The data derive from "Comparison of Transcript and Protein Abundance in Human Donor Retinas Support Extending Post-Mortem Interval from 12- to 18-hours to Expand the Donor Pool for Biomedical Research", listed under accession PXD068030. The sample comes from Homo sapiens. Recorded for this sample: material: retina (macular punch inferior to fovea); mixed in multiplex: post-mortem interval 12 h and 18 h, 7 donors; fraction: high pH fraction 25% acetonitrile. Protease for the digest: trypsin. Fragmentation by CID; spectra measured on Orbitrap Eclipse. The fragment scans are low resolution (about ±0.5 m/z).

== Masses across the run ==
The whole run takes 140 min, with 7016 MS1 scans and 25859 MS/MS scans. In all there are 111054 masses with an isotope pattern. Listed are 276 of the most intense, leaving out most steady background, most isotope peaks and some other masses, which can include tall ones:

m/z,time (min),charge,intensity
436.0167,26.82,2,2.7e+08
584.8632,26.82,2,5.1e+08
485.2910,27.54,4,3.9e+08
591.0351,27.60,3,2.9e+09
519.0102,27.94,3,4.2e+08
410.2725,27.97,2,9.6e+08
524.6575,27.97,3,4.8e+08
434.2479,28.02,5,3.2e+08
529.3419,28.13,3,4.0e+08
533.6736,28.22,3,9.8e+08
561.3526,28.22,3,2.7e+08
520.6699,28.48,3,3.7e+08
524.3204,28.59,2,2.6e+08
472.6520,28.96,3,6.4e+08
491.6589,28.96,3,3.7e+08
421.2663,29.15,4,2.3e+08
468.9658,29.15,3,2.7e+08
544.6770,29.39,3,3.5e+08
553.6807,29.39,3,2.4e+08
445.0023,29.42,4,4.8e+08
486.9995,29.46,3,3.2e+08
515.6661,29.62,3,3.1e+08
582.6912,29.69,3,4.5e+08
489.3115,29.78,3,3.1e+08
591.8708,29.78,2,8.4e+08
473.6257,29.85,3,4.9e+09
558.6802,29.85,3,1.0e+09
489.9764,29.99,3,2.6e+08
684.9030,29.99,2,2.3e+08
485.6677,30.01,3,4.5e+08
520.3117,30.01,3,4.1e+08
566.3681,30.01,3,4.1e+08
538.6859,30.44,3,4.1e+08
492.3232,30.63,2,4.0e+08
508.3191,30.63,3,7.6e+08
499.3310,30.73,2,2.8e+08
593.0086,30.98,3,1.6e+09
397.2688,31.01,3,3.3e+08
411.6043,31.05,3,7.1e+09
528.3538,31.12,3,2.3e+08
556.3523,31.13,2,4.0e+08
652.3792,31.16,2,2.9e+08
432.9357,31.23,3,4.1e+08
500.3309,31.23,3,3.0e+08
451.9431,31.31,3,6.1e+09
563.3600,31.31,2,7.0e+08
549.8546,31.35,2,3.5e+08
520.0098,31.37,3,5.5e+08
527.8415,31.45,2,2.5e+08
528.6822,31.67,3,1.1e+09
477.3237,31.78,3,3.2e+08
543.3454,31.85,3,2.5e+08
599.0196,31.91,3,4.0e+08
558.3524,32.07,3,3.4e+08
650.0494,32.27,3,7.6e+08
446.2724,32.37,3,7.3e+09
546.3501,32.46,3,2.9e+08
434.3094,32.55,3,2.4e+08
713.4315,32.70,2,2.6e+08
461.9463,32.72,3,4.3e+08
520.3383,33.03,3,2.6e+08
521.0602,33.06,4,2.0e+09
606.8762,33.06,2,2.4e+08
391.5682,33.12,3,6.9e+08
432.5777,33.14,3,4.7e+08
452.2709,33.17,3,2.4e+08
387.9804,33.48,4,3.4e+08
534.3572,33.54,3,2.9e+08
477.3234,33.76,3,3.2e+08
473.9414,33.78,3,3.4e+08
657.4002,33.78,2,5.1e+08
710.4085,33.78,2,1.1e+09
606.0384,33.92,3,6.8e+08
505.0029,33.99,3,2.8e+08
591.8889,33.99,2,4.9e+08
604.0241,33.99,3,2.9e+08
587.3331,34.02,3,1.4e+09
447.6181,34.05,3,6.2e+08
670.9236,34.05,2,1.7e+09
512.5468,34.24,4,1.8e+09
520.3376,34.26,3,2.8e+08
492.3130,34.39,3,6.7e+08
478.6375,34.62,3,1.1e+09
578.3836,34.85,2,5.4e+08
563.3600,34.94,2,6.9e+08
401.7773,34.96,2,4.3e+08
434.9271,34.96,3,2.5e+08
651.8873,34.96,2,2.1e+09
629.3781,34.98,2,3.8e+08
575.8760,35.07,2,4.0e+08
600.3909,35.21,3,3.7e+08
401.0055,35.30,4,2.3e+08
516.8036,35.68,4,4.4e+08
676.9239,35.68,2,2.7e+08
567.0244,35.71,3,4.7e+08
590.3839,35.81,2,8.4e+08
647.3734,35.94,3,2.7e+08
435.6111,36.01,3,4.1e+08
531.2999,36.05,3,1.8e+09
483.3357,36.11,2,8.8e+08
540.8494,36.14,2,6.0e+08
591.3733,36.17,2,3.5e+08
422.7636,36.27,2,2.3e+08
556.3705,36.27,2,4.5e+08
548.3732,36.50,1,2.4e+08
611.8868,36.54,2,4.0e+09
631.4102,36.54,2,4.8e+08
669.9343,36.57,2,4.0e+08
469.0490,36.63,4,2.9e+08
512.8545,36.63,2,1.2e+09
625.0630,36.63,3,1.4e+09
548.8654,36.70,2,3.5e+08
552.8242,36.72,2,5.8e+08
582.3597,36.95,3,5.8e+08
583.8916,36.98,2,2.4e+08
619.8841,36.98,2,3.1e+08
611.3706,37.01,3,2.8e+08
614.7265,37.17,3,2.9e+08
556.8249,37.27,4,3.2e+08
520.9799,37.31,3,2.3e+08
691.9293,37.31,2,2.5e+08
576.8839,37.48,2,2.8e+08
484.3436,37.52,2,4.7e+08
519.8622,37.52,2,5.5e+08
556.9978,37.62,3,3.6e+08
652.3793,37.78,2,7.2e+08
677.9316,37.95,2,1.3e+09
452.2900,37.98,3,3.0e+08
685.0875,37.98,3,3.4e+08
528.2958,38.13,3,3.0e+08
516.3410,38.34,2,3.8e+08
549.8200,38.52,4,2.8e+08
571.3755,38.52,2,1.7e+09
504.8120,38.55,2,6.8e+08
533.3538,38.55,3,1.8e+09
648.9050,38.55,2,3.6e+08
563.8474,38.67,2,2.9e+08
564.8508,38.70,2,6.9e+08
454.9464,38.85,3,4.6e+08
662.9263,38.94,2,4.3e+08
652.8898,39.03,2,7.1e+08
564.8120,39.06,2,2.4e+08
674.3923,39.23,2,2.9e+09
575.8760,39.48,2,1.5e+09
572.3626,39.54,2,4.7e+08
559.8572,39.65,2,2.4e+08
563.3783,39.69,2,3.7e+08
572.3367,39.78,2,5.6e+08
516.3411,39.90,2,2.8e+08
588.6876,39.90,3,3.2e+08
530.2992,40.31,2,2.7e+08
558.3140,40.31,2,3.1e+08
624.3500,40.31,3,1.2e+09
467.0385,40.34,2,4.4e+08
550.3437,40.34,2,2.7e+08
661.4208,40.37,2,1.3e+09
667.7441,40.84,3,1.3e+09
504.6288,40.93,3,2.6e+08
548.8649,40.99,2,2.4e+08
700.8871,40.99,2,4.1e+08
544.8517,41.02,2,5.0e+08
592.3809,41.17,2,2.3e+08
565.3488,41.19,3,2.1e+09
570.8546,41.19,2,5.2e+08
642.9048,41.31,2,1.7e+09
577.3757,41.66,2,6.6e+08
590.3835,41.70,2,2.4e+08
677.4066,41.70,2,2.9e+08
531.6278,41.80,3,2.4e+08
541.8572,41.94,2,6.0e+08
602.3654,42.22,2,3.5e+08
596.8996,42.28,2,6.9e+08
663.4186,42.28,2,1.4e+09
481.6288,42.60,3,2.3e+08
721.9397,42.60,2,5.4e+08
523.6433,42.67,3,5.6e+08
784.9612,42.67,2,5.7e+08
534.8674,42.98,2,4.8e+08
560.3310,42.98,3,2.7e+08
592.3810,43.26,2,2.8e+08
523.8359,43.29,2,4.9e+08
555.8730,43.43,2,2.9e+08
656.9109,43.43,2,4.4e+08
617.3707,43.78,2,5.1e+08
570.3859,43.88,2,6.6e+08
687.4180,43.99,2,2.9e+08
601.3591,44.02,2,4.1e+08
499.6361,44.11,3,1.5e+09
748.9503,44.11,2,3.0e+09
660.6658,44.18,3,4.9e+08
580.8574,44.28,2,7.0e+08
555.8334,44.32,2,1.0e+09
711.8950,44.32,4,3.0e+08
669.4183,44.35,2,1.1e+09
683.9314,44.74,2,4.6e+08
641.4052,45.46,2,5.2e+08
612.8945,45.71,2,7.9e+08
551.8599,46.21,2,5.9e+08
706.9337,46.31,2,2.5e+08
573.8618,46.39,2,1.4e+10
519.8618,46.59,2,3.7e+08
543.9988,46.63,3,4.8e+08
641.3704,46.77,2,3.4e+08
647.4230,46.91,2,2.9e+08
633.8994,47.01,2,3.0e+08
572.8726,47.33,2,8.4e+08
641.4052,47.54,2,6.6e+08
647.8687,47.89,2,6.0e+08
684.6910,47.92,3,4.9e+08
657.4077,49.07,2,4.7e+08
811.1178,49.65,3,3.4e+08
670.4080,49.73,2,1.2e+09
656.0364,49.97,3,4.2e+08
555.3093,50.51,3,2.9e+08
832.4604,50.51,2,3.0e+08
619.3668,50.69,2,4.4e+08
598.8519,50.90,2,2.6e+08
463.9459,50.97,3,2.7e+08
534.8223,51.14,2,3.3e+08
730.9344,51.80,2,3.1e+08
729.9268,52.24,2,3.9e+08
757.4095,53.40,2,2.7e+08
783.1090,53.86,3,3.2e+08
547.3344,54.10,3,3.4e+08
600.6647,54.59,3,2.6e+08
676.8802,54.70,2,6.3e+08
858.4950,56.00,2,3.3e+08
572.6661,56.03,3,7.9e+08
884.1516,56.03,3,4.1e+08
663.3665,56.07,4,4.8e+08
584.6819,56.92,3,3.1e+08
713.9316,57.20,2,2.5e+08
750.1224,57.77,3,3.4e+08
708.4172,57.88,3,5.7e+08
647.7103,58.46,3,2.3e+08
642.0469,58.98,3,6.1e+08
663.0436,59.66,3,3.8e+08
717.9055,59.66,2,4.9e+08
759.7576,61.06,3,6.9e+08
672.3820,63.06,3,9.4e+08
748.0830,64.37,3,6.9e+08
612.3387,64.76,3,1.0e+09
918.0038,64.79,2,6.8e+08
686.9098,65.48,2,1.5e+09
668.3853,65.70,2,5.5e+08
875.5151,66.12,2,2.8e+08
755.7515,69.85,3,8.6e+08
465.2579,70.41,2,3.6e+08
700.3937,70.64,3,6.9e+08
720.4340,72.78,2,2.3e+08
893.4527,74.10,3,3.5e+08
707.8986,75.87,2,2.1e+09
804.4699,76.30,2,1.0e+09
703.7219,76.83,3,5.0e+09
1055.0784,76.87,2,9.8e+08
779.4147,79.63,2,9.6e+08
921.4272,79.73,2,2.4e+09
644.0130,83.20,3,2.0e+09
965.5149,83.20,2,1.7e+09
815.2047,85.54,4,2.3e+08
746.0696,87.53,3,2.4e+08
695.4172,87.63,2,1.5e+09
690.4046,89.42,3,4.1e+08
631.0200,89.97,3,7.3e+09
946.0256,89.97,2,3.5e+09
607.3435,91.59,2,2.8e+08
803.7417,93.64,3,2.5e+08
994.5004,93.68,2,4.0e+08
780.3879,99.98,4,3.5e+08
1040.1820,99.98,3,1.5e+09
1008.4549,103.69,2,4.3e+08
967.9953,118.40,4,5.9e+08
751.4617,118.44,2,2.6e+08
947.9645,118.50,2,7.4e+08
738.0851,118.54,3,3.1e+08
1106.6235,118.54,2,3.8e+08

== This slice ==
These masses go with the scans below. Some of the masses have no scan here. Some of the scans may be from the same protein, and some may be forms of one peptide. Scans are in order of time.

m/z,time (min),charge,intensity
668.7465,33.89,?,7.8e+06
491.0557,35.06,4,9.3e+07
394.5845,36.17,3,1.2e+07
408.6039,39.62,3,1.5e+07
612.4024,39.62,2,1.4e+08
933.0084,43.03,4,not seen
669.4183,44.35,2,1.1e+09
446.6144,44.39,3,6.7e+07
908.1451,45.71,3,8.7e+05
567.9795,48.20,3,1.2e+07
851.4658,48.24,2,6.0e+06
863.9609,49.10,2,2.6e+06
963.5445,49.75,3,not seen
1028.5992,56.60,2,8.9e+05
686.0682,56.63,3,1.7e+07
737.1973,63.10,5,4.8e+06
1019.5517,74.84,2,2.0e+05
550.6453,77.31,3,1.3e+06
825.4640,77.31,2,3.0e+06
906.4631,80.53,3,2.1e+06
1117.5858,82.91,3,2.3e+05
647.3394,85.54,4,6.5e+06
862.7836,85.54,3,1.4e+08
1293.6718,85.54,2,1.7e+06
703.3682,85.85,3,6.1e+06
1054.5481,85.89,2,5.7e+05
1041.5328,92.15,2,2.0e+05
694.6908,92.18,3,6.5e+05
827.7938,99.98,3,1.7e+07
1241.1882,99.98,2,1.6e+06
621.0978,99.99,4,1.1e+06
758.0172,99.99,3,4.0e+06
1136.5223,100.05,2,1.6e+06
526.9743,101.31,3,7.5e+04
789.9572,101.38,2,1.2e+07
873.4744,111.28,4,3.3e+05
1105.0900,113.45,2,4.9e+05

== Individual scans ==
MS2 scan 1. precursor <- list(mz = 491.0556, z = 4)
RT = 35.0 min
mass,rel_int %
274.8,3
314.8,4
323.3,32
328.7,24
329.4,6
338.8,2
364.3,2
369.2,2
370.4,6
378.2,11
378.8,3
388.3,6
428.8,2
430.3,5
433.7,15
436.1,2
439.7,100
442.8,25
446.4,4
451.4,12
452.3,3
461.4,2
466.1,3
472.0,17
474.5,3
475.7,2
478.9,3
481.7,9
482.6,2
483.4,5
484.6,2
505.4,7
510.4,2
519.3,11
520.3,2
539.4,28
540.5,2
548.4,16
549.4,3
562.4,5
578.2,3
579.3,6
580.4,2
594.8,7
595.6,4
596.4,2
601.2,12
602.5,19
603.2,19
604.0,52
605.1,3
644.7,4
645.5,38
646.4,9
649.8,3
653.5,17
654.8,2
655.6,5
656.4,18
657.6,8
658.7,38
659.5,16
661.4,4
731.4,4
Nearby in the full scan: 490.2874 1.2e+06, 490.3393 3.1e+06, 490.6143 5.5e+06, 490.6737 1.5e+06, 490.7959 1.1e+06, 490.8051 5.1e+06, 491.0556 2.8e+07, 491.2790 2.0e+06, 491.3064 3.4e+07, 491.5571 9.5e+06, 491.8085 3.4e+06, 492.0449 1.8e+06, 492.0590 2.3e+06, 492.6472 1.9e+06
Annotated peaks: 451.4 = y1 +K[+304.2071], 548.4 = y2 +P, 645.5 = y3 +P, 323.3 = y3(2+), 539.4 = y4(2+) +K[+304.2071], 604.0 = y5(2+) +E, 653.5 = y6(2+) +V, 481.7 = y7(3+) +H, 519.3 = b2 +[+304.2071]-VN[+0.9840], 656.4 = b3 +H, 328.7 = b3(2+), 378.2 = b4(2+) +V, 442.8 = b5(2+) +E, 658.7 = b6(2+) +K[+304.2071], 439.7 = b6(3+), 472.0 = b7(3+) +P, 452.3 = y1 isotope, 520.3 = b2 isotope, 549.4 = y2 isotope, 646.4 = y3 isotope, 657.6 = b3 isotope
Ranking: {"[+304.2071]-VN[+0.9840]HVEK[+304.2071]PPK[+304.2071]": 0.98}

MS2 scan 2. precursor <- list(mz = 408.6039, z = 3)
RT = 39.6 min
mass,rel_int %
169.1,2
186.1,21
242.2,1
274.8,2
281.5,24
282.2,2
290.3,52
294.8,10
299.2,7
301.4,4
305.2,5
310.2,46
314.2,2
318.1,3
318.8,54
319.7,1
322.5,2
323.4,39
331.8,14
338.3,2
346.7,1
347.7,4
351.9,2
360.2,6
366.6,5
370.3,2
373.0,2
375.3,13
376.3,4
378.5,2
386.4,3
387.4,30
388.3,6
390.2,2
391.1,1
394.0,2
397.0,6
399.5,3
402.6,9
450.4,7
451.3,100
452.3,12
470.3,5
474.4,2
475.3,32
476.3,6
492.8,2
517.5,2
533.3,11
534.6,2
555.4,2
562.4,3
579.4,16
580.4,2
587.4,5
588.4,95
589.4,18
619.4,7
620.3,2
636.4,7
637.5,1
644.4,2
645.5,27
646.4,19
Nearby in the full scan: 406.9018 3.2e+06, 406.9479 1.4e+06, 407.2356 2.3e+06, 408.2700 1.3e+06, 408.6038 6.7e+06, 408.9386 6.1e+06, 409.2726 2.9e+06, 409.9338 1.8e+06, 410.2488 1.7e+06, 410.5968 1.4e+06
Annotated peaks: 451.3 = y1 +K[+304.2071], 579.4 = y3 +AG, 290.3 = y3(2+), 636.4 = y4 +G, 318.8 = y4(2+), 375.3 = y5(2+) +L, 475.3 = b2 +[+304.2071]-GL, 588.4 = b3 +L, 294.8 = b3(2+), 645.5 = b4 +G, 323.4 = b4(2+), 387.4 = b6(2+) +AG, 562.4 = y3-17, 402.6 = precursor-18(3+), 452.3 = y1 isotope, 476.3 = b2 isotope, 580.4 = y3 isotope, 589.4 = b3 isotope, 637.5 = y4 isotope
Ranking: {"[+304.2071]-GLLGAGK[+304.2071]": 0.90}

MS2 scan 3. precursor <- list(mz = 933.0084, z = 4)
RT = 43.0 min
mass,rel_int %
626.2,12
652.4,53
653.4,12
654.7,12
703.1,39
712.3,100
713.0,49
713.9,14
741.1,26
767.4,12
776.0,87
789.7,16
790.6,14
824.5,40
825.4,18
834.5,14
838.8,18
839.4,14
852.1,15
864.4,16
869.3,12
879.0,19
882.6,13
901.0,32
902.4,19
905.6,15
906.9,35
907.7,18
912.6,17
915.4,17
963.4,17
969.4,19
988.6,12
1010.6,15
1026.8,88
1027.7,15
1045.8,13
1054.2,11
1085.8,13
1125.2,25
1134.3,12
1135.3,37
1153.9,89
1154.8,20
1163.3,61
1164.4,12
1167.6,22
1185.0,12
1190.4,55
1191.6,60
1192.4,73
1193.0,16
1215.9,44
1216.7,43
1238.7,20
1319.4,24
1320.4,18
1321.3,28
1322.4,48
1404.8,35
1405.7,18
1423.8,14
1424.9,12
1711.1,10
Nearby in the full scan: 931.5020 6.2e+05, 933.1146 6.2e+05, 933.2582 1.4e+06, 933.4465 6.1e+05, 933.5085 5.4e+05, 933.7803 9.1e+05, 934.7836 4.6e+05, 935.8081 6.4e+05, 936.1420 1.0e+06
Annotated peaks: 652.4 = y4, 767.4 = y5 +N[+0.9840], 824.5 = y6 +G, 1010.6 = y8 +SV, 1404.8 = y12, 703.1 = y12(2+), 1125.2 = y17(2+), 1153.9 = y18(2+) +G, 1423.8 = b9, 741.1 = b10(2+) +G, 789.7 = b11(2+) +P, 882.6 = b13(2+) +VS, 1163.3 = b15(2+) +EK[+304.2071], 776.0 = b15(3+), 864.4 = b18(3+) +PPA, 969.4 = b21(3+) +ESV, 988.6 = b22(3+) +G, 1045.8 = b24(3+) +N[+0.9840]G, 905.6 = y7-18, 834.5 = b3-17, 712.3 = b9(2+) or y16-18(3+), 1026.8 = b23(3+) or y15(2+), 653.4 = y4 isotope, 825.4 = y6 isotope, 1424.9 = b9 isotope
Ranking: {"[+304.2071]-GGK[+304.2071]EEAAGDGPVSEK[+304.2071]PPAESVGN[+0.9840]GGSK[+304.2071]": 0.95}

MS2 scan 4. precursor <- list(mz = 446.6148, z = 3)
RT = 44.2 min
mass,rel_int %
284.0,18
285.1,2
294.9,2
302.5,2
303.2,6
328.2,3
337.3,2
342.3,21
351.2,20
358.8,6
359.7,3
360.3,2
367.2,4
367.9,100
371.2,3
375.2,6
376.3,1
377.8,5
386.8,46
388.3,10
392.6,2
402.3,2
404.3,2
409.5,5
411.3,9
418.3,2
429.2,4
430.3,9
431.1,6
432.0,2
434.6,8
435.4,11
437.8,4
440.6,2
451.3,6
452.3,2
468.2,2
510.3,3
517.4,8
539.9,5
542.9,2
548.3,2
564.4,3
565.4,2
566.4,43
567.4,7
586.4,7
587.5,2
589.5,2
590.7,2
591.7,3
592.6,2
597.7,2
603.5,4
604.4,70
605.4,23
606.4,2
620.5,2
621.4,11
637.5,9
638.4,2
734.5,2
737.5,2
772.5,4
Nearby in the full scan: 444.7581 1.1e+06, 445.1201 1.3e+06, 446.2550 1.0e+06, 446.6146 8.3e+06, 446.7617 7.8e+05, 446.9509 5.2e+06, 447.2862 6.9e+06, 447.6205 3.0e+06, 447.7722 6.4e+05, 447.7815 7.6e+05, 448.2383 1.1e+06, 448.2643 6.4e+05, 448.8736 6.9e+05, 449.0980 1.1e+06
Annotated peaks: 451.3 = y1 +K[+304.2071], 566.4 = y2 +D, 284.0 = y2(2+), 637.5 = y3 +A, 367.9 = y4(2+) +P, 411.3 = y5(2+) +S, 404.3 = b1 +[+304.2071]-V, 517.4 = b2 +L, 604.4 = b3 +S, 351.2 = b4(2+) +P, 772.5 = b5 +A, 386.8 = b5(2+), 548.3 = y2-18, 586.4 = b3-18, 342.3 = b4-18(2+), 435.4 = b6-18(2+), 452.3 = y1 isotope, 567.4 = y2 isotope, 587.5 = b3-18 isotope, 605.4 = b3 isotope, 638.4 = y3 isotope
Ranking: {"[+304.2071]-VLSPADK[+304.2071]": 0.99}

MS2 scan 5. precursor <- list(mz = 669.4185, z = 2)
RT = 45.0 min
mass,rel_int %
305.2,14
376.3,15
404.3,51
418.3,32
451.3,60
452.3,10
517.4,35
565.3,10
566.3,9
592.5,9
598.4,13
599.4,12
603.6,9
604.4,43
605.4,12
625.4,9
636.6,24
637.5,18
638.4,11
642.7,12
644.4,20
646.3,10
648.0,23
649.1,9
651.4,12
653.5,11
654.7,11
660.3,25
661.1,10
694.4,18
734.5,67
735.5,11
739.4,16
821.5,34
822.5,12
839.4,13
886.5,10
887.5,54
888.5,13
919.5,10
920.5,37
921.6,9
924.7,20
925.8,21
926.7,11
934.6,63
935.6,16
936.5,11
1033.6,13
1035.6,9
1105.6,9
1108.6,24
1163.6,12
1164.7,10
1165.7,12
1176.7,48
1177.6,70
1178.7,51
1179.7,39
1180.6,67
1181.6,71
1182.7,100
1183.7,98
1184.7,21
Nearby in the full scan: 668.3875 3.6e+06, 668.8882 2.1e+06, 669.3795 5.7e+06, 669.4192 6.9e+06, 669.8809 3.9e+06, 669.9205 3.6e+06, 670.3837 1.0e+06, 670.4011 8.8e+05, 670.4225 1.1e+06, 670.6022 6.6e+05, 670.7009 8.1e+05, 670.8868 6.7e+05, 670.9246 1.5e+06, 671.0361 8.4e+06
Same neutral mass as scan 4, at another charge. The peaks in common include that scan's b1, b2, b3 and y1.
Annotated peaks: 451.3 = y1 +K[+304.2071], 734.5 = y4 +PAD, 821.5 = y5 +S, 934.6 = y6 +L, 404.3 = b1 +[+304.2071]-V, 517.4 = b2 +L, 604.4 = b3 +S, 887.5 = b6 +PAD, 376.3 = a1, 452.3 = y1 isotope, 605.4 = b3 isotope, 735.5 = y4 isotope, 822.5 = y5 isotope, 888.5 = b6 isotope, 935.6 = y6 isotope
Ranking: {"[+304.2071]-VLSPADK[+304.2071]": 0.99}

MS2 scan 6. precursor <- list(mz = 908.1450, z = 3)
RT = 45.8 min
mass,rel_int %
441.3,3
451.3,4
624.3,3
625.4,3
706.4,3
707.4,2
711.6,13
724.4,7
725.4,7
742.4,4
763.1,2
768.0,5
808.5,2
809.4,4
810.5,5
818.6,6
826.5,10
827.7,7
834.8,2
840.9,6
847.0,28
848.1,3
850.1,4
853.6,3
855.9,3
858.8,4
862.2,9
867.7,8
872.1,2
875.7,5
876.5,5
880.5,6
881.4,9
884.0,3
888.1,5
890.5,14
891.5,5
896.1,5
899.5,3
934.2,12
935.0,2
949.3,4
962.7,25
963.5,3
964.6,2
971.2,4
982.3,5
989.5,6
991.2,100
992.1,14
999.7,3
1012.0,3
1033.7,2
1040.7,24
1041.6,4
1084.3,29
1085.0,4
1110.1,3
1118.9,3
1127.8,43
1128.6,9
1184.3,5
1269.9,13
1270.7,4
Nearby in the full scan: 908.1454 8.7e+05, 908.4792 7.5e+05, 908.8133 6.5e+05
Annotated peaks: 624.3 = y6, 725.4 = y7 +T, 826.5 = y8 +T, 989.5 = y9 +Y, 711.6 = y10(2+) +K[+304.2071], 862.2 = y13(2+) +STI, 934.2 = y15(2+) +GS, 962.7 = y16(2+) +G, 991.2 = y17(2+) +G, 1040.7 = y18(2+) +V, 1084.3 = y19(2+) +S, 1127.8 = y20(2+) +S, 1184.3 = y21(2+) +L, 1269.9 = y24(2+) +GGG, 847.0 = y24(3+), 742.4 = b9, 867.7 = b17(2+), 999.7 = b19(2+) +YT, 451.3 = b6-18, 724.4 = b9-18
Ranking: {"AIGGGLSSVGGGSSTIK[+304.2071]YTTTSSSSR": 0.99}

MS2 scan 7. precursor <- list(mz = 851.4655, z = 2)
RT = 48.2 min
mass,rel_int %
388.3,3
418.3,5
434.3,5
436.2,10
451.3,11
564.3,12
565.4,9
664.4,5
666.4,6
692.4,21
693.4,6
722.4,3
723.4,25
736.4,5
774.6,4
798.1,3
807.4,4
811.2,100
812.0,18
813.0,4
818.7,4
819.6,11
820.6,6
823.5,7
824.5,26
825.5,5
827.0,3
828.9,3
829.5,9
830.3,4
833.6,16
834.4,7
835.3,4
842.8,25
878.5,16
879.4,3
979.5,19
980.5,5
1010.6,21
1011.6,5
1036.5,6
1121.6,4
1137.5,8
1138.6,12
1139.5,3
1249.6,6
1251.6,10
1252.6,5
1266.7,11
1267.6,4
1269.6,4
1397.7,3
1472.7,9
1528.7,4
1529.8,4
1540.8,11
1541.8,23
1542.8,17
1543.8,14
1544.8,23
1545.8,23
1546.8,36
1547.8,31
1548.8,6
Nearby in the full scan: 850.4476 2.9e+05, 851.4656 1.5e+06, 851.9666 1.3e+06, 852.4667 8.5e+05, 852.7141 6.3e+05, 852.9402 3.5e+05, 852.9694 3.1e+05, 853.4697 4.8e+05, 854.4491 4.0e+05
Annotated peaks: 451.3 = y1 +K[+304.2071], 565.4 = y2 +N, 666.4 = y3 +T, 723.4 = y4 +G, 824.5 = y5 +T, 1010.6 = y6 +W, 1138.6 = y7 +Q, 1266.7 = y8 +Q, 436.2 = b1 +[+304.2071]-M, 564.3 = b2 +Q, 692.4 = b3 +Q, 878.5 = b4 +W, 979.5 = b5 +T, 1036.5 = b6 +G, 1137.5 = b7 +T, 1251.6 = b8 +N, 434.3 = y1-17, 807.4 = y5-17, 1121.6 = y7-17, 1249.6 = y8-17, 664.4 = a3, 842.8 = precursor-18(2+), 693.4 = b3 isotope, 825.5 = y5 isotope, 879.4 = b4 isotope, 980.5 = b5 isotope, 1011.6 = y6 isotope, 1139.5 = y7 isotope, 1252.6 = b8 isotope, 1267.6 = y8 isotope
Ranking: {"[+304.2071]-MQQWTGTNK[+304.2071]": 0.99}

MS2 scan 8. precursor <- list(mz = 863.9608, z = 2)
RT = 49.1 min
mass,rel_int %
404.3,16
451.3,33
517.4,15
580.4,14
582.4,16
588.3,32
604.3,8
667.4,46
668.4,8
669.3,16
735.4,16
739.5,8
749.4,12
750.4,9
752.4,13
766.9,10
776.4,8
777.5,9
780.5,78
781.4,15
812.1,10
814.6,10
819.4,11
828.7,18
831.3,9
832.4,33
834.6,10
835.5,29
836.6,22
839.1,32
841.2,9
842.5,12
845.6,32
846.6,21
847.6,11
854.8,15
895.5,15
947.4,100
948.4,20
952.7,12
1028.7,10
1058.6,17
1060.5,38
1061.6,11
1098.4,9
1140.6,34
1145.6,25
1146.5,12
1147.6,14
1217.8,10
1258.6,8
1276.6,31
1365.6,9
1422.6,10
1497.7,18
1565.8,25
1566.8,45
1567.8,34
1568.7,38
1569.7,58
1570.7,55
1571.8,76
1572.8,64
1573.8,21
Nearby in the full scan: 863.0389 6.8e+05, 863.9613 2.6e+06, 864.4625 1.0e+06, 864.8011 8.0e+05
Annotated peaks: 451.3 = y1 +K[+304.2071], 580.4 = y2 +E, 667.4 = y3 +S, 780.5 = y4 +I, 895.5 = y5 +D, 1058.6 = y6 +Y, 1145.6 = y7 +S, 1365.6 = y9 +GY, 582.4 = b3 +[+304.2071]-GGY, 669.3 = b4 +S, 832.4 = b5 +Y, 947.4 = b6 +D, 1060.5 = b7 +I, 1147.6 = b8 +S, 1276.6 = b9 +E, 1258.6 = b9-18, 854.8 = precursor-18(2+), 668.4 = y3 isotope, 781.4 = y4 isotope, 948.4 = b6 isotope, 1061.6 = b7 isotope, 1146.5 = y7 isotope
Ranking: {"[+304.2071]-GGYSYDISEK[+304.2071]": 0.99}

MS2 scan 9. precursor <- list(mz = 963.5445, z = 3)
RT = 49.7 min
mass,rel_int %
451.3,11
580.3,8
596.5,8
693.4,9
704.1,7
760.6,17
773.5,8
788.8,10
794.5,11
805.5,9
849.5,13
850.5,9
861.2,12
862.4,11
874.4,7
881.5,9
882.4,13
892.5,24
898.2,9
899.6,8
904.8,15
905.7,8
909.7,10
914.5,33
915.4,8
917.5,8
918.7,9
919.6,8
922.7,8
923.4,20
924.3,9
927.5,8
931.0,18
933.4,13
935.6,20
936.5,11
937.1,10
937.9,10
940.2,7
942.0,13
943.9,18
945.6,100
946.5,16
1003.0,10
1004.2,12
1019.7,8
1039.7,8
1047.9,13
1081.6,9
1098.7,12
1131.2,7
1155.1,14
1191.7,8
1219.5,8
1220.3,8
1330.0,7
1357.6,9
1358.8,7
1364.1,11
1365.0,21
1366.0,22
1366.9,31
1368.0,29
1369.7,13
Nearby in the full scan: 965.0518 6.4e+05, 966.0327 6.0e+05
Annotated peaks: 451.3 = y1 +K[+304.2071], 580.3 = y2 +E, 693.4 = y3 +L, 794.5 = y4 +T, 923.4 = y5 +E, 1081.6 = y7 +GT, 1369.7 = y11, 849.5 = y15(2+), 927.5 = y17(2+) +GV, 881.5 = b3 +[+304.2071]-GSK[+304.2071], 1191.7 = b7, 596.5 = b7(2+), 704.1 = b10(2+) +GTG, 760.6 = b11(2+) +L, 861.2 = b14(2+) +GGS, 904.8 = b15(2+) +S, 933.4 = b16(2+) +G, 1047.9 = b18(2+) +TE, 1098.7 = b19(2+) +T, 1155.1 = b20(2+) +L, 924.3 = y5 isotope
Ranking: {"[+304.2071]-GSK[+304.2071]PGGVGTGLGGSSGTETLEK[+304.2071]": 0.99}

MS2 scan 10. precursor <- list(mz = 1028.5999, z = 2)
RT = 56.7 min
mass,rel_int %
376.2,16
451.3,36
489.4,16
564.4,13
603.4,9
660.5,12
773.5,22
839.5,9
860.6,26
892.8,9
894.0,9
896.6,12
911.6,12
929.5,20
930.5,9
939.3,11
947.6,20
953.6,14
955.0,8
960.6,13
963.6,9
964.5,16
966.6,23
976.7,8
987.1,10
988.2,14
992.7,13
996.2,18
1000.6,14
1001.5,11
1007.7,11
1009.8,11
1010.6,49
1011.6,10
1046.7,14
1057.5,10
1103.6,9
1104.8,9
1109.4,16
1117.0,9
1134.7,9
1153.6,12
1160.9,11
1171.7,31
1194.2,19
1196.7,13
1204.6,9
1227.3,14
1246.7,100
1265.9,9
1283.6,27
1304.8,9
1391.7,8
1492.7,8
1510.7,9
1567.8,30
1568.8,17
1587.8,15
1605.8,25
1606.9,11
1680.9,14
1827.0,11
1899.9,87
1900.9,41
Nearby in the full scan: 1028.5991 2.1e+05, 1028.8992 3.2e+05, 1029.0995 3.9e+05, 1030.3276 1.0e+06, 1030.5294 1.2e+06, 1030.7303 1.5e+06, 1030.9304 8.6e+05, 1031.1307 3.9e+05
Annotated peaks: 451.3 = y1 +K[+304.2071], 564.4 = y2 +I, 839.5 = y5 +SST, 896.6 = y6 +G, 953.6 = y7 +G, 1010.6 = y8 +G, 1196.7 = y10 +SV, 1283.6 = y11 +S, 1510.7 = y14 +GGL, 1567.8 = y15 +G, 1680.9 = y16 +I, 376.2 = b1 +[+304.2071]-A, 489.4 = b2 +I, 603.4 = b4 +GG, 660.5 = b5 +G, 773.5 = b6 +L, 860.6 = b7 +S, 947.6 = b8 +S, 1046.7 = b9 +V, 1103.6 = b10 +G, 1304.8 = b13 +GGS, 1391.7 = b14 +S, 1492.7 = b15 +T, 1605.8 = b16 +I, 929.5 = b8-18, 1587.8 = b16-18, 930.5 = b8-18 isotope, 1011.6 = y8 isotope, 1568.8 = y15 isotope, 1606.9 = b16 isotope
Ranking: {"[+304.2071]-AIGGGLSSVGGGSSTIK[+304.2071]": 0.99}

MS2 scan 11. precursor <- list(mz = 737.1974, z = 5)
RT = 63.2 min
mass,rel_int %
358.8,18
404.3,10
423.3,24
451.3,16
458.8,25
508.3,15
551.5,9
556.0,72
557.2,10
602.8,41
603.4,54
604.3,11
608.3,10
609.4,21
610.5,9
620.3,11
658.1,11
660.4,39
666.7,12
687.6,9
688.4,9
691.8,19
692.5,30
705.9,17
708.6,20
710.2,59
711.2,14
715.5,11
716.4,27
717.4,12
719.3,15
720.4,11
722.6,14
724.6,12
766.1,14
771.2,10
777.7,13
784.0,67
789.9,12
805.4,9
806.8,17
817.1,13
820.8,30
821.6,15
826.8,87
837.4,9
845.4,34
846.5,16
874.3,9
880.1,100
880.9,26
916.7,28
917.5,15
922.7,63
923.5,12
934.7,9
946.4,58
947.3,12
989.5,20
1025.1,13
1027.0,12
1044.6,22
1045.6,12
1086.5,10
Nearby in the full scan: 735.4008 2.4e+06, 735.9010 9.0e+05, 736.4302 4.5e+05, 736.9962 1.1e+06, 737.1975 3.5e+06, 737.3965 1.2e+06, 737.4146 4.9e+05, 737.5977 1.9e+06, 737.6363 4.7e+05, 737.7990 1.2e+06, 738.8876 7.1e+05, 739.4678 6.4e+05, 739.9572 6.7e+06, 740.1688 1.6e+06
Annotated peaks: 451.3 = y1 +K[+304.2071], 508.3 = y2 +G, 609.4 = y3 +T, 837.4 = y5 +DI, 784.0 = y15(3+), 826.8 = y16(3+) +Q, 880.1 = y17(3+) +C[+57.0215], 922.7 = y18(3+) +Q, 946.4 = y19(3+) +A, 404.3 = b1 +[+304.2071]-V, 603.4 = b3 +AQ, 716.4 = b4 +L, 845.4 = b5 +E, 1044.6 = b7 +AQ, 708.6 = y10(2+) or y13(3+), 604.3 = b3 isotope, 610.5 = y3 isotope, 717.4 = b4 isotope, 846.5 = b5 isotope, 1045.6 = b7 isotope
Ranking: {"[+304.2071]-VAQLEAQC[+57.0215]QEPC[+57.0215]K[+304.2071]DTVQIHDITGK[+304.2071] picked at isotope +1": 0.99}

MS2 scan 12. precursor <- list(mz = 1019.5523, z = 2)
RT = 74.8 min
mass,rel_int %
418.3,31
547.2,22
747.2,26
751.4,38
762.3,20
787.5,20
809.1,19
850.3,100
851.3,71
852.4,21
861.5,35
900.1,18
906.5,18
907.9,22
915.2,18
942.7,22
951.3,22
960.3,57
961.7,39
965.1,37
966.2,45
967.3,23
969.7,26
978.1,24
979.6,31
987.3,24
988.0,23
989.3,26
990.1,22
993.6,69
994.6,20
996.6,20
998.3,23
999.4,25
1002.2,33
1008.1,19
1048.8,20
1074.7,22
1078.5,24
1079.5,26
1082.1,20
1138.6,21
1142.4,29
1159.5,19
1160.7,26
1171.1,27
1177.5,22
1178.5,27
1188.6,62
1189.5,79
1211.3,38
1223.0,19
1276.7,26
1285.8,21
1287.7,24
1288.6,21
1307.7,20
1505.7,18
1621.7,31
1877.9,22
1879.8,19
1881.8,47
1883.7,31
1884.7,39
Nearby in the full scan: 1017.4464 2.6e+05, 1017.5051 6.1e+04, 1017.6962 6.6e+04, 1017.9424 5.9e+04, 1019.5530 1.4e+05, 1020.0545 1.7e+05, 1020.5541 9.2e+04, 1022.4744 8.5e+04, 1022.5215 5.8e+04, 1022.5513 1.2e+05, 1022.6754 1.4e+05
Annotated peaks: 751.4 = y6, 850.3 = y7 +V, 965.1 = y8 +D, 1078.5 = y9 +L, 1177.5 = y10 +V, 1276.7 = y11 +V, 418.3 = b1 +[+304.2071]-L, 762.3 = b4 +SQE, 861.5 = b5 +V, 960.3 = b6 +V, 1188.6 = b8 +LD, 1287.7 = b9 +V, 1159.5 = y10-18, 851.3 = y7 isotope, 1288.6 = b9 isotope
Ranking: {"[+304.2071]-LSQEVVLDVGC[+57.0215]PYVR": 0.99}

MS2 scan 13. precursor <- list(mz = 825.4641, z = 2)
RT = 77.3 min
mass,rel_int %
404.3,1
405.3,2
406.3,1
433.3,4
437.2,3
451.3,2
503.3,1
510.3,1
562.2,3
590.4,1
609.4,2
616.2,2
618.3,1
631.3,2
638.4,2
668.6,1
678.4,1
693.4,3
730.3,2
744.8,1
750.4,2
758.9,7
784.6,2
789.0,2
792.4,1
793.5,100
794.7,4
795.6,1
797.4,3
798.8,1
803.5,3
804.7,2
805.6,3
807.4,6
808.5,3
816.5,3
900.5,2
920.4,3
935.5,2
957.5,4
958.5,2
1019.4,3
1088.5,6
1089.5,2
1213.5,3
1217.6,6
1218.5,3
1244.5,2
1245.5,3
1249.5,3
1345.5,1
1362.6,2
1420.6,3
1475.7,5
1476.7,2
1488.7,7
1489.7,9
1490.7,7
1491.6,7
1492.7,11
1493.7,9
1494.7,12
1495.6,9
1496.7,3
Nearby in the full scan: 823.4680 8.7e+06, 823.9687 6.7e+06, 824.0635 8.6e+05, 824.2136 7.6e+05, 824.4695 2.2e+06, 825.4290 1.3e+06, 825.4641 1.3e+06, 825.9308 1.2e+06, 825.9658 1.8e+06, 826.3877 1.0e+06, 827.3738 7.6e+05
Annotated peaks: 730.3 = y6, 957.5 = y9 +GGI, 1088.5 = y10 +M, 1217.6 = y11 +E, 433.3 = b1 +[+304.2071]-Q, 562.2 = b2 +E, 693.4 = b3 +M, 807.4 = b5 +GG, 920.4 = b6 +I, 1019.4 = b7 +V, 1249.5 = b9 +TE, 1475.7 = b11 +LI, 816.5 = precursor-18(2+), 808.5 = b5 isotope, 958.5 = y9 isotope, 1089.5 = y10 isotope, 1218.5 = y11 isotope, 1476.7 = b11 isotope
Ranking: {"[+304.2071]-QEMGGIVTELIR": 0.99}

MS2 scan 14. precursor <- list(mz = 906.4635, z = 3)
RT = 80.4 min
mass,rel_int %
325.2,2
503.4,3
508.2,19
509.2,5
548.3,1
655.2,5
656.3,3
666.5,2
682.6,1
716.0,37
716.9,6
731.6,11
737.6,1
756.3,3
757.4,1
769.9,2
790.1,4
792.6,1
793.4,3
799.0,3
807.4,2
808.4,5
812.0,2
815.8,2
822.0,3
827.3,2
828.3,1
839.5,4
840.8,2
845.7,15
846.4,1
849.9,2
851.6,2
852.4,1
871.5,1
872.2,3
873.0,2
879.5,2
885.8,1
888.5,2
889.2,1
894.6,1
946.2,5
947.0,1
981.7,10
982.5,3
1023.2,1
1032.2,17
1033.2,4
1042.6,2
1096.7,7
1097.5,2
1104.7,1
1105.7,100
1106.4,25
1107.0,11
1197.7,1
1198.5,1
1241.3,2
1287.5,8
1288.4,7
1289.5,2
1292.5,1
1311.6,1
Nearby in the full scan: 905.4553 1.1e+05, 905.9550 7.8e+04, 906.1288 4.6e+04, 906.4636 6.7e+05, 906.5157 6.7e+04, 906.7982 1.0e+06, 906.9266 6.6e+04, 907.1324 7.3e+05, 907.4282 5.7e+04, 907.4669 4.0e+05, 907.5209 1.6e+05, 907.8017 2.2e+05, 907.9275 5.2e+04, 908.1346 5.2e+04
Annotated peaks: 508.2 = y5, 655.2 = y6 +F, 756.3 = y7 +T, 1287.5 = y12, 503.4 = b6(2+), 716.0 = b11(2+), 946.2 = b15(2+), 981.7 = b16(2+) +A, 1032.2 = b17(2+) +T, 1105.7 = b18(2+) +F, 1096.7 = b18-18(2+), 509.2 = y5 isotope, 656.3 = y6 isotope, 757.4 = y7 isotope, 1288.4 = y12 isotope
Ranking: {"[+304.2071]-ETVSQRPGATVPTDFATFPSSAF": 0.99}

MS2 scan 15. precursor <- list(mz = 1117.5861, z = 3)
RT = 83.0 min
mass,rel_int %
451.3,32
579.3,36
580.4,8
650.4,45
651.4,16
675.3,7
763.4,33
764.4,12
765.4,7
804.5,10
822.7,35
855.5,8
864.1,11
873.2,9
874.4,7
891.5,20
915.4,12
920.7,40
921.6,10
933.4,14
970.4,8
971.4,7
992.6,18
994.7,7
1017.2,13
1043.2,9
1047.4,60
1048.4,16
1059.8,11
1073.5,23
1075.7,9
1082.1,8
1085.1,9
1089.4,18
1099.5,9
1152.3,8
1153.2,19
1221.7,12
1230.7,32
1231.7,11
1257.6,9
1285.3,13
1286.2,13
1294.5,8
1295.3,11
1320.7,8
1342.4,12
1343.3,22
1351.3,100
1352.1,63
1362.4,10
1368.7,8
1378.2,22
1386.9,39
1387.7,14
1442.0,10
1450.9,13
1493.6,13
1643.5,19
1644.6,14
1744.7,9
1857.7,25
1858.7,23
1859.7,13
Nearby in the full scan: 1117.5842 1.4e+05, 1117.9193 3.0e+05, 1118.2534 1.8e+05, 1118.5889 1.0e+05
Annotated peaks: 451.3 = y1 +K[+304.2071], 579.3 = y2 +Q, 650.4 = y3 +A, 763.4 = y4 +L, 891.5 = y5 +Q, 992.6 = y6 +T, 1493.6 = y10, 1075.7 = y16(2+), 675.3 = b3 +[+304.2071]-LEQ, 804.5 = b4 +E, 933.4 = b5 +E, 1047.4 = b6 +N, 822.7 = b12(2+), 1744.7 = b13 +T, 873.2 = b13(2+), 1857.7 = b14 +I, 1059.8 = b16(2+) +ME, 1230.7 = b19(2+) +LQT, 1294.5 = b20(2+) +Q, 1351.3 = b21(2+) +L, 1386.9 = b22(2+) +A, 1450.9 = b23(2+) +Q, 915.4 = b5-18, 864.1 = b13-18(2+), 920.7 = b14-18(2+), 1221.7 = b19-18(2+), 1342.4 = b21-18(2+), 580.4 = y2 isotope, 651.4 = y3 isotope, 764.4 = y4 isotope, 1048.4 = b6 isotope, 1858.7 = b14 isotope
Ranking: {"[+304.2071]-LEQEENPGNDNVTIMELQTQLAQK[+304.2071]": 0.99}

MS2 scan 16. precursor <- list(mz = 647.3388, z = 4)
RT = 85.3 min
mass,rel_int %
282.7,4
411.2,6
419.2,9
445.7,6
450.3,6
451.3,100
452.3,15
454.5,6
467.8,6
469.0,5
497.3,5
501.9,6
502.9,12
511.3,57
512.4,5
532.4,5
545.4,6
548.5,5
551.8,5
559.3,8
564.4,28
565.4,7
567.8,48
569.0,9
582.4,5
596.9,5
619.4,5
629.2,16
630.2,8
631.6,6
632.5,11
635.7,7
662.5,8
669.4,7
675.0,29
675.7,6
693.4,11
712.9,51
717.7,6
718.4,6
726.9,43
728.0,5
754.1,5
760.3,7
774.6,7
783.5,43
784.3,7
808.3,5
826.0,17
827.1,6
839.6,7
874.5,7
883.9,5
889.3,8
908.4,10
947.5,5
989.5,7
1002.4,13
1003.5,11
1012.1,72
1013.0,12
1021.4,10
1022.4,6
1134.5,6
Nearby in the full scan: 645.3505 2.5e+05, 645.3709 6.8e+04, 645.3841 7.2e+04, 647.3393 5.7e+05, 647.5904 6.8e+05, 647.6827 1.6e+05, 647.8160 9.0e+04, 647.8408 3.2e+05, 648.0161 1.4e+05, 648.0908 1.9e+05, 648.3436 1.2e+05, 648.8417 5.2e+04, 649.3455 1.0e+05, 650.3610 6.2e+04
Annotated peaks: 451.3 = y1 +K[+304.2071], 564.4 = y2 +L, 282.7 = y2(2+), 693.4 = y3 +E, 411.2 = y4(2+) +Q, 582.4 = y7(2+) +NLD, 662.5 = y8(2+) +C[+57.0215], 726.9 = y9(2+) +E, 783.5 = y10(2+) +I, 908.4 = b5, 1021.4 = b6 +L, 511.3 = b6(2+), 1134.5 = b7 +I, 567.8 = b7(2+), 632.5 = b8(2+) +E, 826.0 = b11(2+) +C[+57.0215]NL, 1012.1 = b14(2+) +DQE, 452.3 = y1 isotope, 565.4 = y2 isotope, 1022.4 = b6 isotope
Ranking: {"[+304.2071]-SWDTNLIEC[+57.0215]NLDQELK[+304.2071]": 0.99}

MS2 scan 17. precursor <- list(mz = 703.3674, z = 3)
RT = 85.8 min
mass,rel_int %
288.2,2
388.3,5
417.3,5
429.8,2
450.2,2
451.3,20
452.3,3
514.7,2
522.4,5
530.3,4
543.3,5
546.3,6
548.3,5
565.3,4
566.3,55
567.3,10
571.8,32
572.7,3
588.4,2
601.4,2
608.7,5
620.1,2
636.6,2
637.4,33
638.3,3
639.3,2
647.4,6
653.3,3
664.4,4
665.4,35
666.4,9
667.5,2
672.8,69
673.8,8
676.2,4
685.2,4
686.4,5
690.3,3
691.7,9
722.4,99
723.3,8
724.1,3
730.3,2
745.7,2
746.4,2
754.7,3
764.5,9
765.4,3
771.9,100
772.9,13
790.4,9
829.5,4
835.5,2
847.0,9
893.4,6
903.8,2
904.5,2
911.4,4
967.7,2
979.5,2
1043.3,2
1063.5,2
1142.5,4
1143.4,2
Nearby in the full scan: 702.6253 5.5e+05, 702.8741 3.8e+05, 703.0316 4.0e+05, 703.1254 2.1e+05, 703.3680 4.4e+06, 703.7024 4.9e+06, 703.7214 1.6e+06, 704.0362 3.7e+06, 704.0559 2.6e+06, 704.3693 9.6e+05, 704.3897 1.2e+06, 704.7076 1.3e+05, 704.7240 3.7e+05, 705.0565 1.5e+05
Annotated peaks: 451.3 = y1 +K[+304.2071], 566.3 = y2 +D, 665.4 = y3 +V, 764.5 = y4 +V, 835.5 = y5 +A, 565.3 = b2 +[+304.2071]-ME, 1043.3 = b6, 522.4 = b6(2+), 1142.5 = b7 +V, 571.8 = b7(2+), 637.4 = b8(2+) +M, 722.4 = b10(2+) +AV, 771.9 = b11(2+) +V, 829.5 = b12(2+) +D, 647.4 = y3-18, 672.8 = b9(2+) or y9(2+), 452.3 = y1 isotope, 567.3 = y2 isotope, 666.4 = y3 isotope, 1143.4 = b7 isotope
Ranking: {"[+304.2071]-MEAEDYVMAVVDK[+304.2071]": 0.99}

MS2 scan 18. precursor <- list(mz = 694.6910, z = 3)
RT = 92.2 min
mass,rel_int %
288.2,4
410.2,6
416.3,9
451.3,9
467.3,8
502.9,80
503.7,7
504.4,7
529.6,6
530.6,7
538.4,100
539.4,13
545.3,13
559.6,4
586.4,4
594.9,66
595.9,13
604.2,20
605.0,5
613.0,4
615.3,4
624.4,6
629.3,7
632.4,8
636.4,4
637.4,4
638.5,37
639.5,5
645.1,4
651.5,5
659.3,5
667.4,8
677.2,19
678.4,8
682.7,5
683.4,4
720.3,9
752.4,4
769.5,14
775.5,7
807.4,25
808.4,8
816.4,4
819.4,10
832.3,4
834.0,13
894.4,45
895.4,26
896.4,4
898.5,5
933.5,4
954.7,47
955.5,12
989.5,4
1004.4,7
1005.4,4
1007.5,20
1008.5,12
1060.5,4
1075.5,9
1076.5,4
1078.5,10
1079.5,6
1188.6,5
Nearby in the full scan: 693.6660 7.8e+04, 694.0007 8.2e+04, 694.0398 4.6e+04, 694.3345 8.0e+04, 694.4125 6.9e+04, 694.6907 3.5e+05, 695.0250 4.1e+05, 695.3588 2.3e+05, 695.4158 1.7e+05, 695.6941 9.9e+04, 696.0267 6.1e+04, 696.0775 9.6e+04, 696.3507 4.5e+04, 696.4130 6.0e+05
Annotated peaks: 288.2 = y2 +LR, 416.3 = y3 +Q, 545.3 = y4 +E, 807.4 = y6 +DF, 894.4 = y7 +S, 1007.5 = y8 +L, 504.4 = y8(2+), 1078.5 = y9 +A, 632.4 = y11(2+) +NA, 720.3 = b3 +[+304.2071]-NWD, 819.4 = b4 +V, 933.5 = b5 +N, 467.3 = b5(2+), 1004.4 = b6 +A, 502.9 = b6(2+), 1075.5 = b7 +A, 538.4 = b7(2+), 1188.6 = b8 +L, 594.9 = b8(2+), 638.5 = b9(2+) +S, 769.5 = b11(2+) +DF, 834.0 = b12(2+) +E, 954.7 = b14(2+) +QL, 989.5 = y8-18, 1060.5 = y9-18, 629.3 = b9-18(2+), 808.4 = y6 isotope, 895.4 = y7 isotope, 1005.4 = b6 isotope, 1008.5 = y8 isotope, 1076.5 = b7 isotope, 1079.5 = y9 isotope
Ranking: {"[+304.2071]-NWDVNAALSDFEQLR": 0.99}

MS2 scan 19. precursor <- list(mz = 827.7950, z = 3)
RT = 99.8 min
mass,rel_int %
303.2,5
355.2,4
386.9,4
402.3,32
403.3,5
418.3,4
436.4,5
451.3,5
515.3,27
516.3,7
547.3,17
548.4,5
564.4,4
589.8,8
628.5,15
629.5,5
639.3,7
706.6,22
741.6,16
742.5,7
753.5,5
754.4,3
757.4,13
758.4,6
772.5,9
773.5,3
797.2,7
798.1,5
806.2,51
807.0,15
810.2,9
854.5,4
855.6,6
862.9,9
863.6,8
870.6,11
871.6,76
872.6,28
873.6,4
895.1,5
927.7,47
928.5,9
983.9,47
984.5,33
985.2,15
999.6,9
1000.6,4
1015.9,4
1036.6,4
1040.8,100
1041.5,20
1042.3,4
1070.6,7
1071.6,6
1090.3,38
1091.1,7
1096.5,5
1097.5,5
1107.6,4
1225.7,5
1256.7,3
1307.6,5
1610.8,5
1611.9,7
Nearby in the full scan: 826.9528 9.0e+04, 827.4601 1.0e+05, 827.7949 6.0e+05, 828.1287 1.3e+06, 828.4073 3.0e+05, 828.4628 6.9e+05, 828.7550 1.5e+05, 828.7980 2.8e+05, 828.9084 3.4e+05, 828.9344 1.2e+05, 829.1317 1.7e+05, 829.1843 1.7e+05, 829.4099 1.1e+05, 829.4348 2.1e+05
Annotated peaks: 303.2 = y2 +QR, 402.3 = y3 +V, 515.3 = y4 +I, 628.5 = y5 +L, 757.4 = y6 +E, 870.6 = y7 +L, 999.6 = y8 +E, 1070.6 = y9 +A, 1256.7 = y10 +W, 1610.8 = y13 +PEQ, 806.2 = y13(2+), 855.6 = y14(2+) +V, 418.3 = b1 +[+304.2071]-L, 547.3 = b2 +E, 772.5 = b4 +PQ, 871.6 = b5 +V, 1225.7 = b8 +PEQ, 706.6 = b9(2+) +W, 1611.9 = b11 +AE, 862.9 = b12(2+) +L, 927.7 = b13(2+) +E, 983.9 = b14(2+) +L, 1040.8 = b15(2+) +I, 1090.3 = b16(2+) +V, 403.3 = y3 isotope, 516.3 = y4 isotope, 548.4 = b2 isotope, 629.5 = y5 isotope, 758.4 = y6 isotope, 773.5 = b4 isotope, 872.6 = b5 isotope, 1000.6 = y8 isotope, 1071.6 = y9 isotope
Ranking: {"[+304.2071]-LEPQVPEQWAELELIVQR": 0.99}

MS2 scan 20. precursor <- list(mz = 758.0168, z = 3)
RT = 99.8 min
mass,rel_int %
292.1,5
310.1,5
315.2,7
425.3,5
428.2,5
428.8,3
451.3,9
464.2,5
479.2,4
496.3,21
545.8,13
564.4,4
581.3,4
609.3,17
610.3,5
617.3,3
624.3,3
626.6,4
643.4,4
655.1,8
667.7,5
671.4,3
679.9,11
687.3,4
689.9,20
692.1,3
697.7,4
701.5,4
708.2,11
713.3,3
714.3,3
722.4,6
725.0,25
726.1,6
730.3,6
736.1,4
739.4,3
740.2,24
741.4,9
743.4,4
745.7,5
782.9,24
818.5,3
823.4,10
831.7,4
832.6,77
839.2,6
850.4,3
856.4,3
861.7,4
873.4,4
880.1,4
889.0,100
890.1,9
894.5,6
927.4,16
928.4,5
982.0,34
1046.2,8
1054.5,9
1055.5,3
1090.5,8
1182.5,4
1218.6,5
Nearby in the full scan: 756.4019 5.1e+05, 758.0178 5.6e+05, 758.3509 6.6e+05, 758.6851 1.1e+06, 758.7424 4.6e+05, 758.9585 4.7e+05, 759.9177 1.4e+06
Annotated peaks: 310.1 = y2 +QY, 496.3 = y3 +W, 609.3 = y4 +I, 823.4 = y6 +DV, 894.5 = y7 +A, 1054.5 = y8 +C[+57.0215], 1182.5 = y9 +Q, 581.3 = b2 +[+304.2071]-YL, 856.4 = b4 +C[+57.0215]D, 927.4 = b5 +A, 1090.5 = b6 +Y, 545.8 = b6(2+), 1218.6 = b7 +Q, 689.9 = b8(2+) +C[+57.0215], 782.9 = b10(2+) +AD, 832.6 = b11(2+) +V, 889.0 = b12(2+) +I, 982.0 = b13(2+) +W, 1046.2 = b14(2+) +Q, 292.1 = y2-18, 479.2 = y3-17, 610.3 = y4 isotope, 928.4 = b5 isotope, 1055.5 = y8 isotope
Ranking: {"[+304.2071]-YLC[+57.0215]DAYQC[+57.0215]ADVIWQY": 0.99}

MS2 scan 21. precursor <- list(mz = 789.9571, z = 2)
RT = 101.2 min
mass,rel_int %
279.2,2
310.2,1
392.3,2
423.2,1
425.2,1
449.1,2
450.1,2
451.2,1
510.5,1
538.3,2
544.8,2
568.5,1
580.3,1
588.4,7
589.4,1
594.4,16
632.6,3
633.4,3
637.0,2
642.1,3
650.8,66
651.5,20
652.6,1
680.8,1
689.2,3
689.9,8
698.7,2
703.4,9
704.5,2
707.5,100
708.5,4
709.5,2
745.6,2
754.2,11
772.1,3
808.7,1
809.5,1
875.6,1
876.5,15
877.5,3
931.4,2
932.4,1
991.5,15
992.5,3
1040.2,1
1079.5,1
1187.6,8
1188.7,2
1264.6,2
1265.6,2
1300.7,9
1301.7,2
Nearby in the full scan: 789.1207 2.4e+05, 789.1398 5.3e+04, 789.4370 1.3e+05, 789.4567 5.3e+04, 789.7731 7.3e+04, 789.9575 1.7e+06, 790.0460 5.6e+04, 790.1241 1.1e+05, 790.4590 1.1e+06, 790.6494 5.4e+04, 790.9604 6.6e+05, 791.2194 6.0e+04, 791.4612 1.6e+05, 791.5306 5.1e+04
Annotated peaks: 279.2 = y2 +LF, 588.4 = y5 +PVI, 703.4 = y6 +D, 876.5 = b6, 991.5 = b7 +D, 1300.7 = b10 +PVI, 1187.6 = y11 or b9, 589.4 = y5 isotope, 704.5 = y6 isotope, 877.5 = b6 isotope, 992.5 = b7 isotope, 1301.7 = b10 isotope
Ranking: {"[+304.2071]-SVGNTIDPVILF": 0.85}

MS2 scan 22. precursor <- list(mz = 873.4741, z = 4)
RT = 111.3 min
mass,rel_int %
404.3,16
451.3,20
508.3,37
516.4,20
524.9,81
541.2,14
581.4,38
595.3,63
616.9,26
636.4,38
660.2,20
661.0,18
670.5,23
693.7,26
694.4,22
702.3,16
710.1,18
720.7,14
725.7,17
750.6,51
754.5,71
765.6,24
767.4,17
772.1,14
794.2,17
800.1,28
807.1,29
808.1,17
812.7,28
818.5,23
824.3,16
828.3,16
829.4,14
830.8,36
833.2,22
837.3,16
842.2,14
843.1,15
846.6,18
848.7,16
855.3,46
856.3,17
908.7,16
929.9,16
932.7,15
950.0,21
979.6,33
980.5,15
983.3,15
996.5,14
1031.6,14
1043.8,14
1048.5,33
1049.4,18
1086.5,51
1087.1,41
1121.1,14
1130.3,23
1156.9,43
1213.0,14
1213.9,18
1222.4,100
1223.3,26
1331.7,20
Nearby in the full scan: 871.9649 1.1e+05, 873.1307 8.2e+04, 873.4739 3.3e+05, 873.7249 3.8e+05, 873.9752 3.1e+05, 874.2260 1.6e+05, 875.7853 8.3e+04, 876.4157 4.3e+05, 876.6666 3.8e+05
Annotated peaks: 451.3 = y1 +K[+304.2071], 508.3 = y2 +G, 636.4 = y3 +Q, 1048.5 = y7, 524.9 = y7(2+), 581.4 = y8(2+) +I, 616.9 = y9(2+) +A, 710.1 = y11(2+) +VS, 996.5 = y16(2+), 1031.6 = b7, 750.6 = b11(2+), 979.6 = b15(2+), 1086.5 = b17(2+) +DV, 1130.3 = b18(2+) +S, 1222.4 = b20(2+) +AI, 846.6 = y5-18, 1121.1 = b18-18(2+), 1156.9 = b19-18(2+), 1049.4 = y7 isotope
Ranking: {"[+304.2071]-QENANAVLLELLEDTDVSAIPSEVQGK[+304.2071]": 0.90}

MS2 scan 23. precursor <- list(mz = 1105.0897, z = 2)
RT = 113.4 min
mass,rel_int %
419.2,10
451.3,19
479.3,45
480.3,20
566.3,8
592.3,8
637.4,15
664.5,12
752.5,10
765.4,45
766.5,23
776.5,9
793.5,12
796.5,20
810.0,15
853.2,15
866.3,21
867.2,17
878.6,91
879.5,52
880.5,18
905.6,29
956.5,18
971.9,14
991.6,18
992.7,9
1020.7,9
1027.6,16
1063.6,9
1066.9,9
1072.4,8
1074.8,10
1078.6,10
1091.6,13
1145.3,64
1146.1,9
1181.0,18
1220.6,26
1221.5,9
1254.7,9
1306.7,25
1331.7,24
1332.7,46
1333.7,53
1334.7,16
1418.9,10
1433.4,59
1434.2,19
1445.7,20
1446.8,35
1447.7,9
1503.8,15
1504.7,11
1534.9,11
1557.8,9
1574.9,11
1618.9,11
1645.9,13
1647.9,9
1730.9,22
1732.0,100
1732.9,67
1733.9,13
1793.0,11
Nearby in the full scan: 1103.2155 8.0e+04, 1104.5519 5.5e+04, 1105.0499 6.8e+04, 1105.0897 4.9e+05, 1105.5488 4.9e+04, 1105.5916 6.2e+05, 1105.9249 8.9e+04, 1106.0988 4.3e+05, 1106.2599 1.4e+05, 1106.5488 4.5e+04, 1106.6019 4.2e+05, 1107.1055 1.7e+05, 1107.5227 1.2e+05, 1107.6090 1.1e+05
Annotated peaks: 479.3 = y4, 592.3 = y5 +L, 1063.6 = y9, 1331.7 = y12 +PNG, 1557.8 = y14 +IL, 765.4 = b4, 878.6 = b5 +L, 1730.9 = b13, 480.3 = y4 isotope, 766.5 = b4 isotope, 879.5 = b5 isotope
Ranking: {"[+304.2071]-AEFILPNGQEVDLPISY": 0.70}

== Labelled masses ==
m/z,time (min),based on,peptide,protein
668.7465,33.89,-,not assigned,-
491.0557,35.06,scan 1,[+304.2071]-VN[+0.9840]HVEK[+304.2071]PPK[+304.2071],MAP1B
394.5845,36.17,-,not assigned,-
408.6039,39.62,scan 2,[+304.2071]-GLLGAGK[+304.2071],MAN2C1
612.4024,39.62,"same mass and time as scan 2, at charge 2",[+304.2071]-GLLGAGK[+304.2071],MAN2C1
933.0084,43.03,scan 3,[+304.2071]-GGK[+304.2071]EEAAGDGPVSEK[+304.2071]PPAESVGN[+0.9840]GGSK[+304.2071],OTUD7B
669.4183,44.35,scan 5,[+304.2071]-VLSPADK[+304.2071],HBA1 (or a close relative)
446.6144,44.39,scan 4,[+304.2071]-VLSPADK[+304.2071],HBA1 (or a close relative)
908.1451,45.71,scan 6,AIGGGLSSVGGGSSTIK[+304.2071]YTTTSSSSR,"KRT6A (or a close relative), a contaminant"
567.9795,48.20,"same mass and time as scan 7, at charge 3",[+304.2071]-MQQWTGTNK[+304.2071],MAP1B
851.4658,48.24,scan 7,[+304.2071]-MQQWTGTNK[+304.2071],MAP1B
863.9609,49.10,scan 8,[+304.2071]-GGYSYDISEK[+304.2071],MAP1B
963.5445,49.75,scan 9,[+304.2071]-GSK[+304.2071]PGGVGTGLGGSSGTETLEK[+304.2071],OTUD7B
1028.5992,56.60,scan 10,[+304.2071]-AIGGGLSSVGGGSSTIK[+304.2071],"KRT6A (or a close relative), a contaminant"
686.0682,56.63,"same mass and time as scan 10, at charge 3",[+304.2071]-AIGGGLSSVGGGSSTIK[+304.2071],"KRT6A (or a close relative), a contaminant"
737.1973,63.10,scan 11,[+304.2071]-VAQLEAQC[+57.0215]QEPC[+57.0215]K[+304.2071]DTVQIHDITGK[+304.2071] picked at isotope +1,FGG
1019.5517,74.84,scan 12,[+304.2071]-LSQEVVLDVGC[+57.0215]PYVR,MAN2C1
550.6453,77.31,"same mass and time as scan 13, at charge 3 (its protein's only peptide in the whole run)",[+304.2071]-QEMGGIVTELIR,CD82 (rests on one peptide)
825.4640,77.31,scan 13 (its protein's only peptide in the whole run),[+304.2071]-QEMGGIVTELIR,CD82 (rests on one peptide)
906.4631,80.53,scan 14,[+304.2071]-ETVSQRPGATVPTDFATFPSSAF,DCTN1
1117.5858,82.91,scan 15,[+304.2071]-LEQEENPGNDNVTIMELQTQLAQK[+304.2071],GOLGA4
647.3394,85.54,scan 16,[+304.2071]-SWDTNLIEC[+57.0215]NLDQELK[+304.2071],MAP1B
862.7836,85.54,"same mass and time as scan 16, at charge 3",[+304.2071]-SWDTNLIEC[+57.0215]NLDQELK[+304.2071],MAP1B
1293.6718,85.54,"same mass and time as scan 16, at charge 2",[+304.2071]-SWDTNLIEC[+57.0215]NLDQELK[+304.2071],MAP1B
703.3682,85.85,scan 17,[+304.2071]-MEAEDYVMAVVDK[+304.2071],MAP1B
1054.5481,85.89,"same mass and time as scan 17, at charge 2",[+304.2071]-MEAEDYVMAVVDK[+304.2071],MAP1B
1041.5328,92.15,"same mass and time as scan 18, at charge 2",[+304.2071]-NWDVNAALSDFEQLR,OTUD7B
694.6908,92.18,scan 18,[+304.2071]-NWDVNAALSDFEQLR,OTUD7B
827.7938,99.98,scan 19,[+304.2071]-LEPQVPEQWAELELIVQR,LAMB2
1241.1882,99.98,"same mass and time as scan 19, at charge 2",[+304.2071]-LEPQVPEQWAELELIVQR,LAMB2
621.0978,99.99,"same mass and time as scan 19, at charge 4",[+304.2071]-LEPQVPEQWAELELIVQR,LAMB2
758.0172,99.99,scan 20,[+304.2071]-YLC[+57.0215]DAYQC[+57.0215]ADVIWQY,LANCL1
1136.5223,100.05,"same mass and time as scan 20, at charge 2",[+304.2071]-YLC[+57.0215]DAYQC[+57.0215]ADVIWQY,LANCL1
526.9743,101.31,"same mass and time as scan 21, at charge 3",[+304.2071]-SVGNTIDPVILF,MAP1B
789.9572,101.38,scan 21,[+304.2071]-SVGNTIDPVILF,MAP1B
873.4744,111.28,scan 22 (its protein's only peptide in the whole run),[+304.2071]-QENANAVLLELLEDTDVSAIPSEVQGK[+304.2071],PNMA2 (rests on one peptide)
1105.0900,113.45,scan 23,[+304.2071]-AEFILPNGQEVDLPISY (uncertain),"MAP1B, if the peptide is right"

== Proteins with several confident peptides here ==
- Scans 1, 7, 8, 16, 17 and 21: 6 peptides of Microtubule-associated protein 1B (MAP1B, P46821). These scans cover residues 65-80, 401-412, 438-446, 571-579, 1039-1051 and 1953-1962 of its 2468 residues. Scan 23 may belong here too.
- Scans 2 and 12: 2 peptides of Alpha-mannosidase 2C1 (MAN2C1, Q9NTJ4). These scans cover residues 152-158 and 783-797 of its 1040 residues.
- Scans 3, 9 and 18: 3 peptides of OTU domain-containing protein 7B (OTUD7B, Q6GQQ9). These scans cover residues 31-45, 529-550 and 561-587 of its 843 residues.
- Scans 6 and 10: 2 peptides of Keratin, type II cytoskeletal 6A (KRT6A, P02538), a common contaminant. These scans cover residues 534-559 of its 564 residues. Each could also come from a close relative.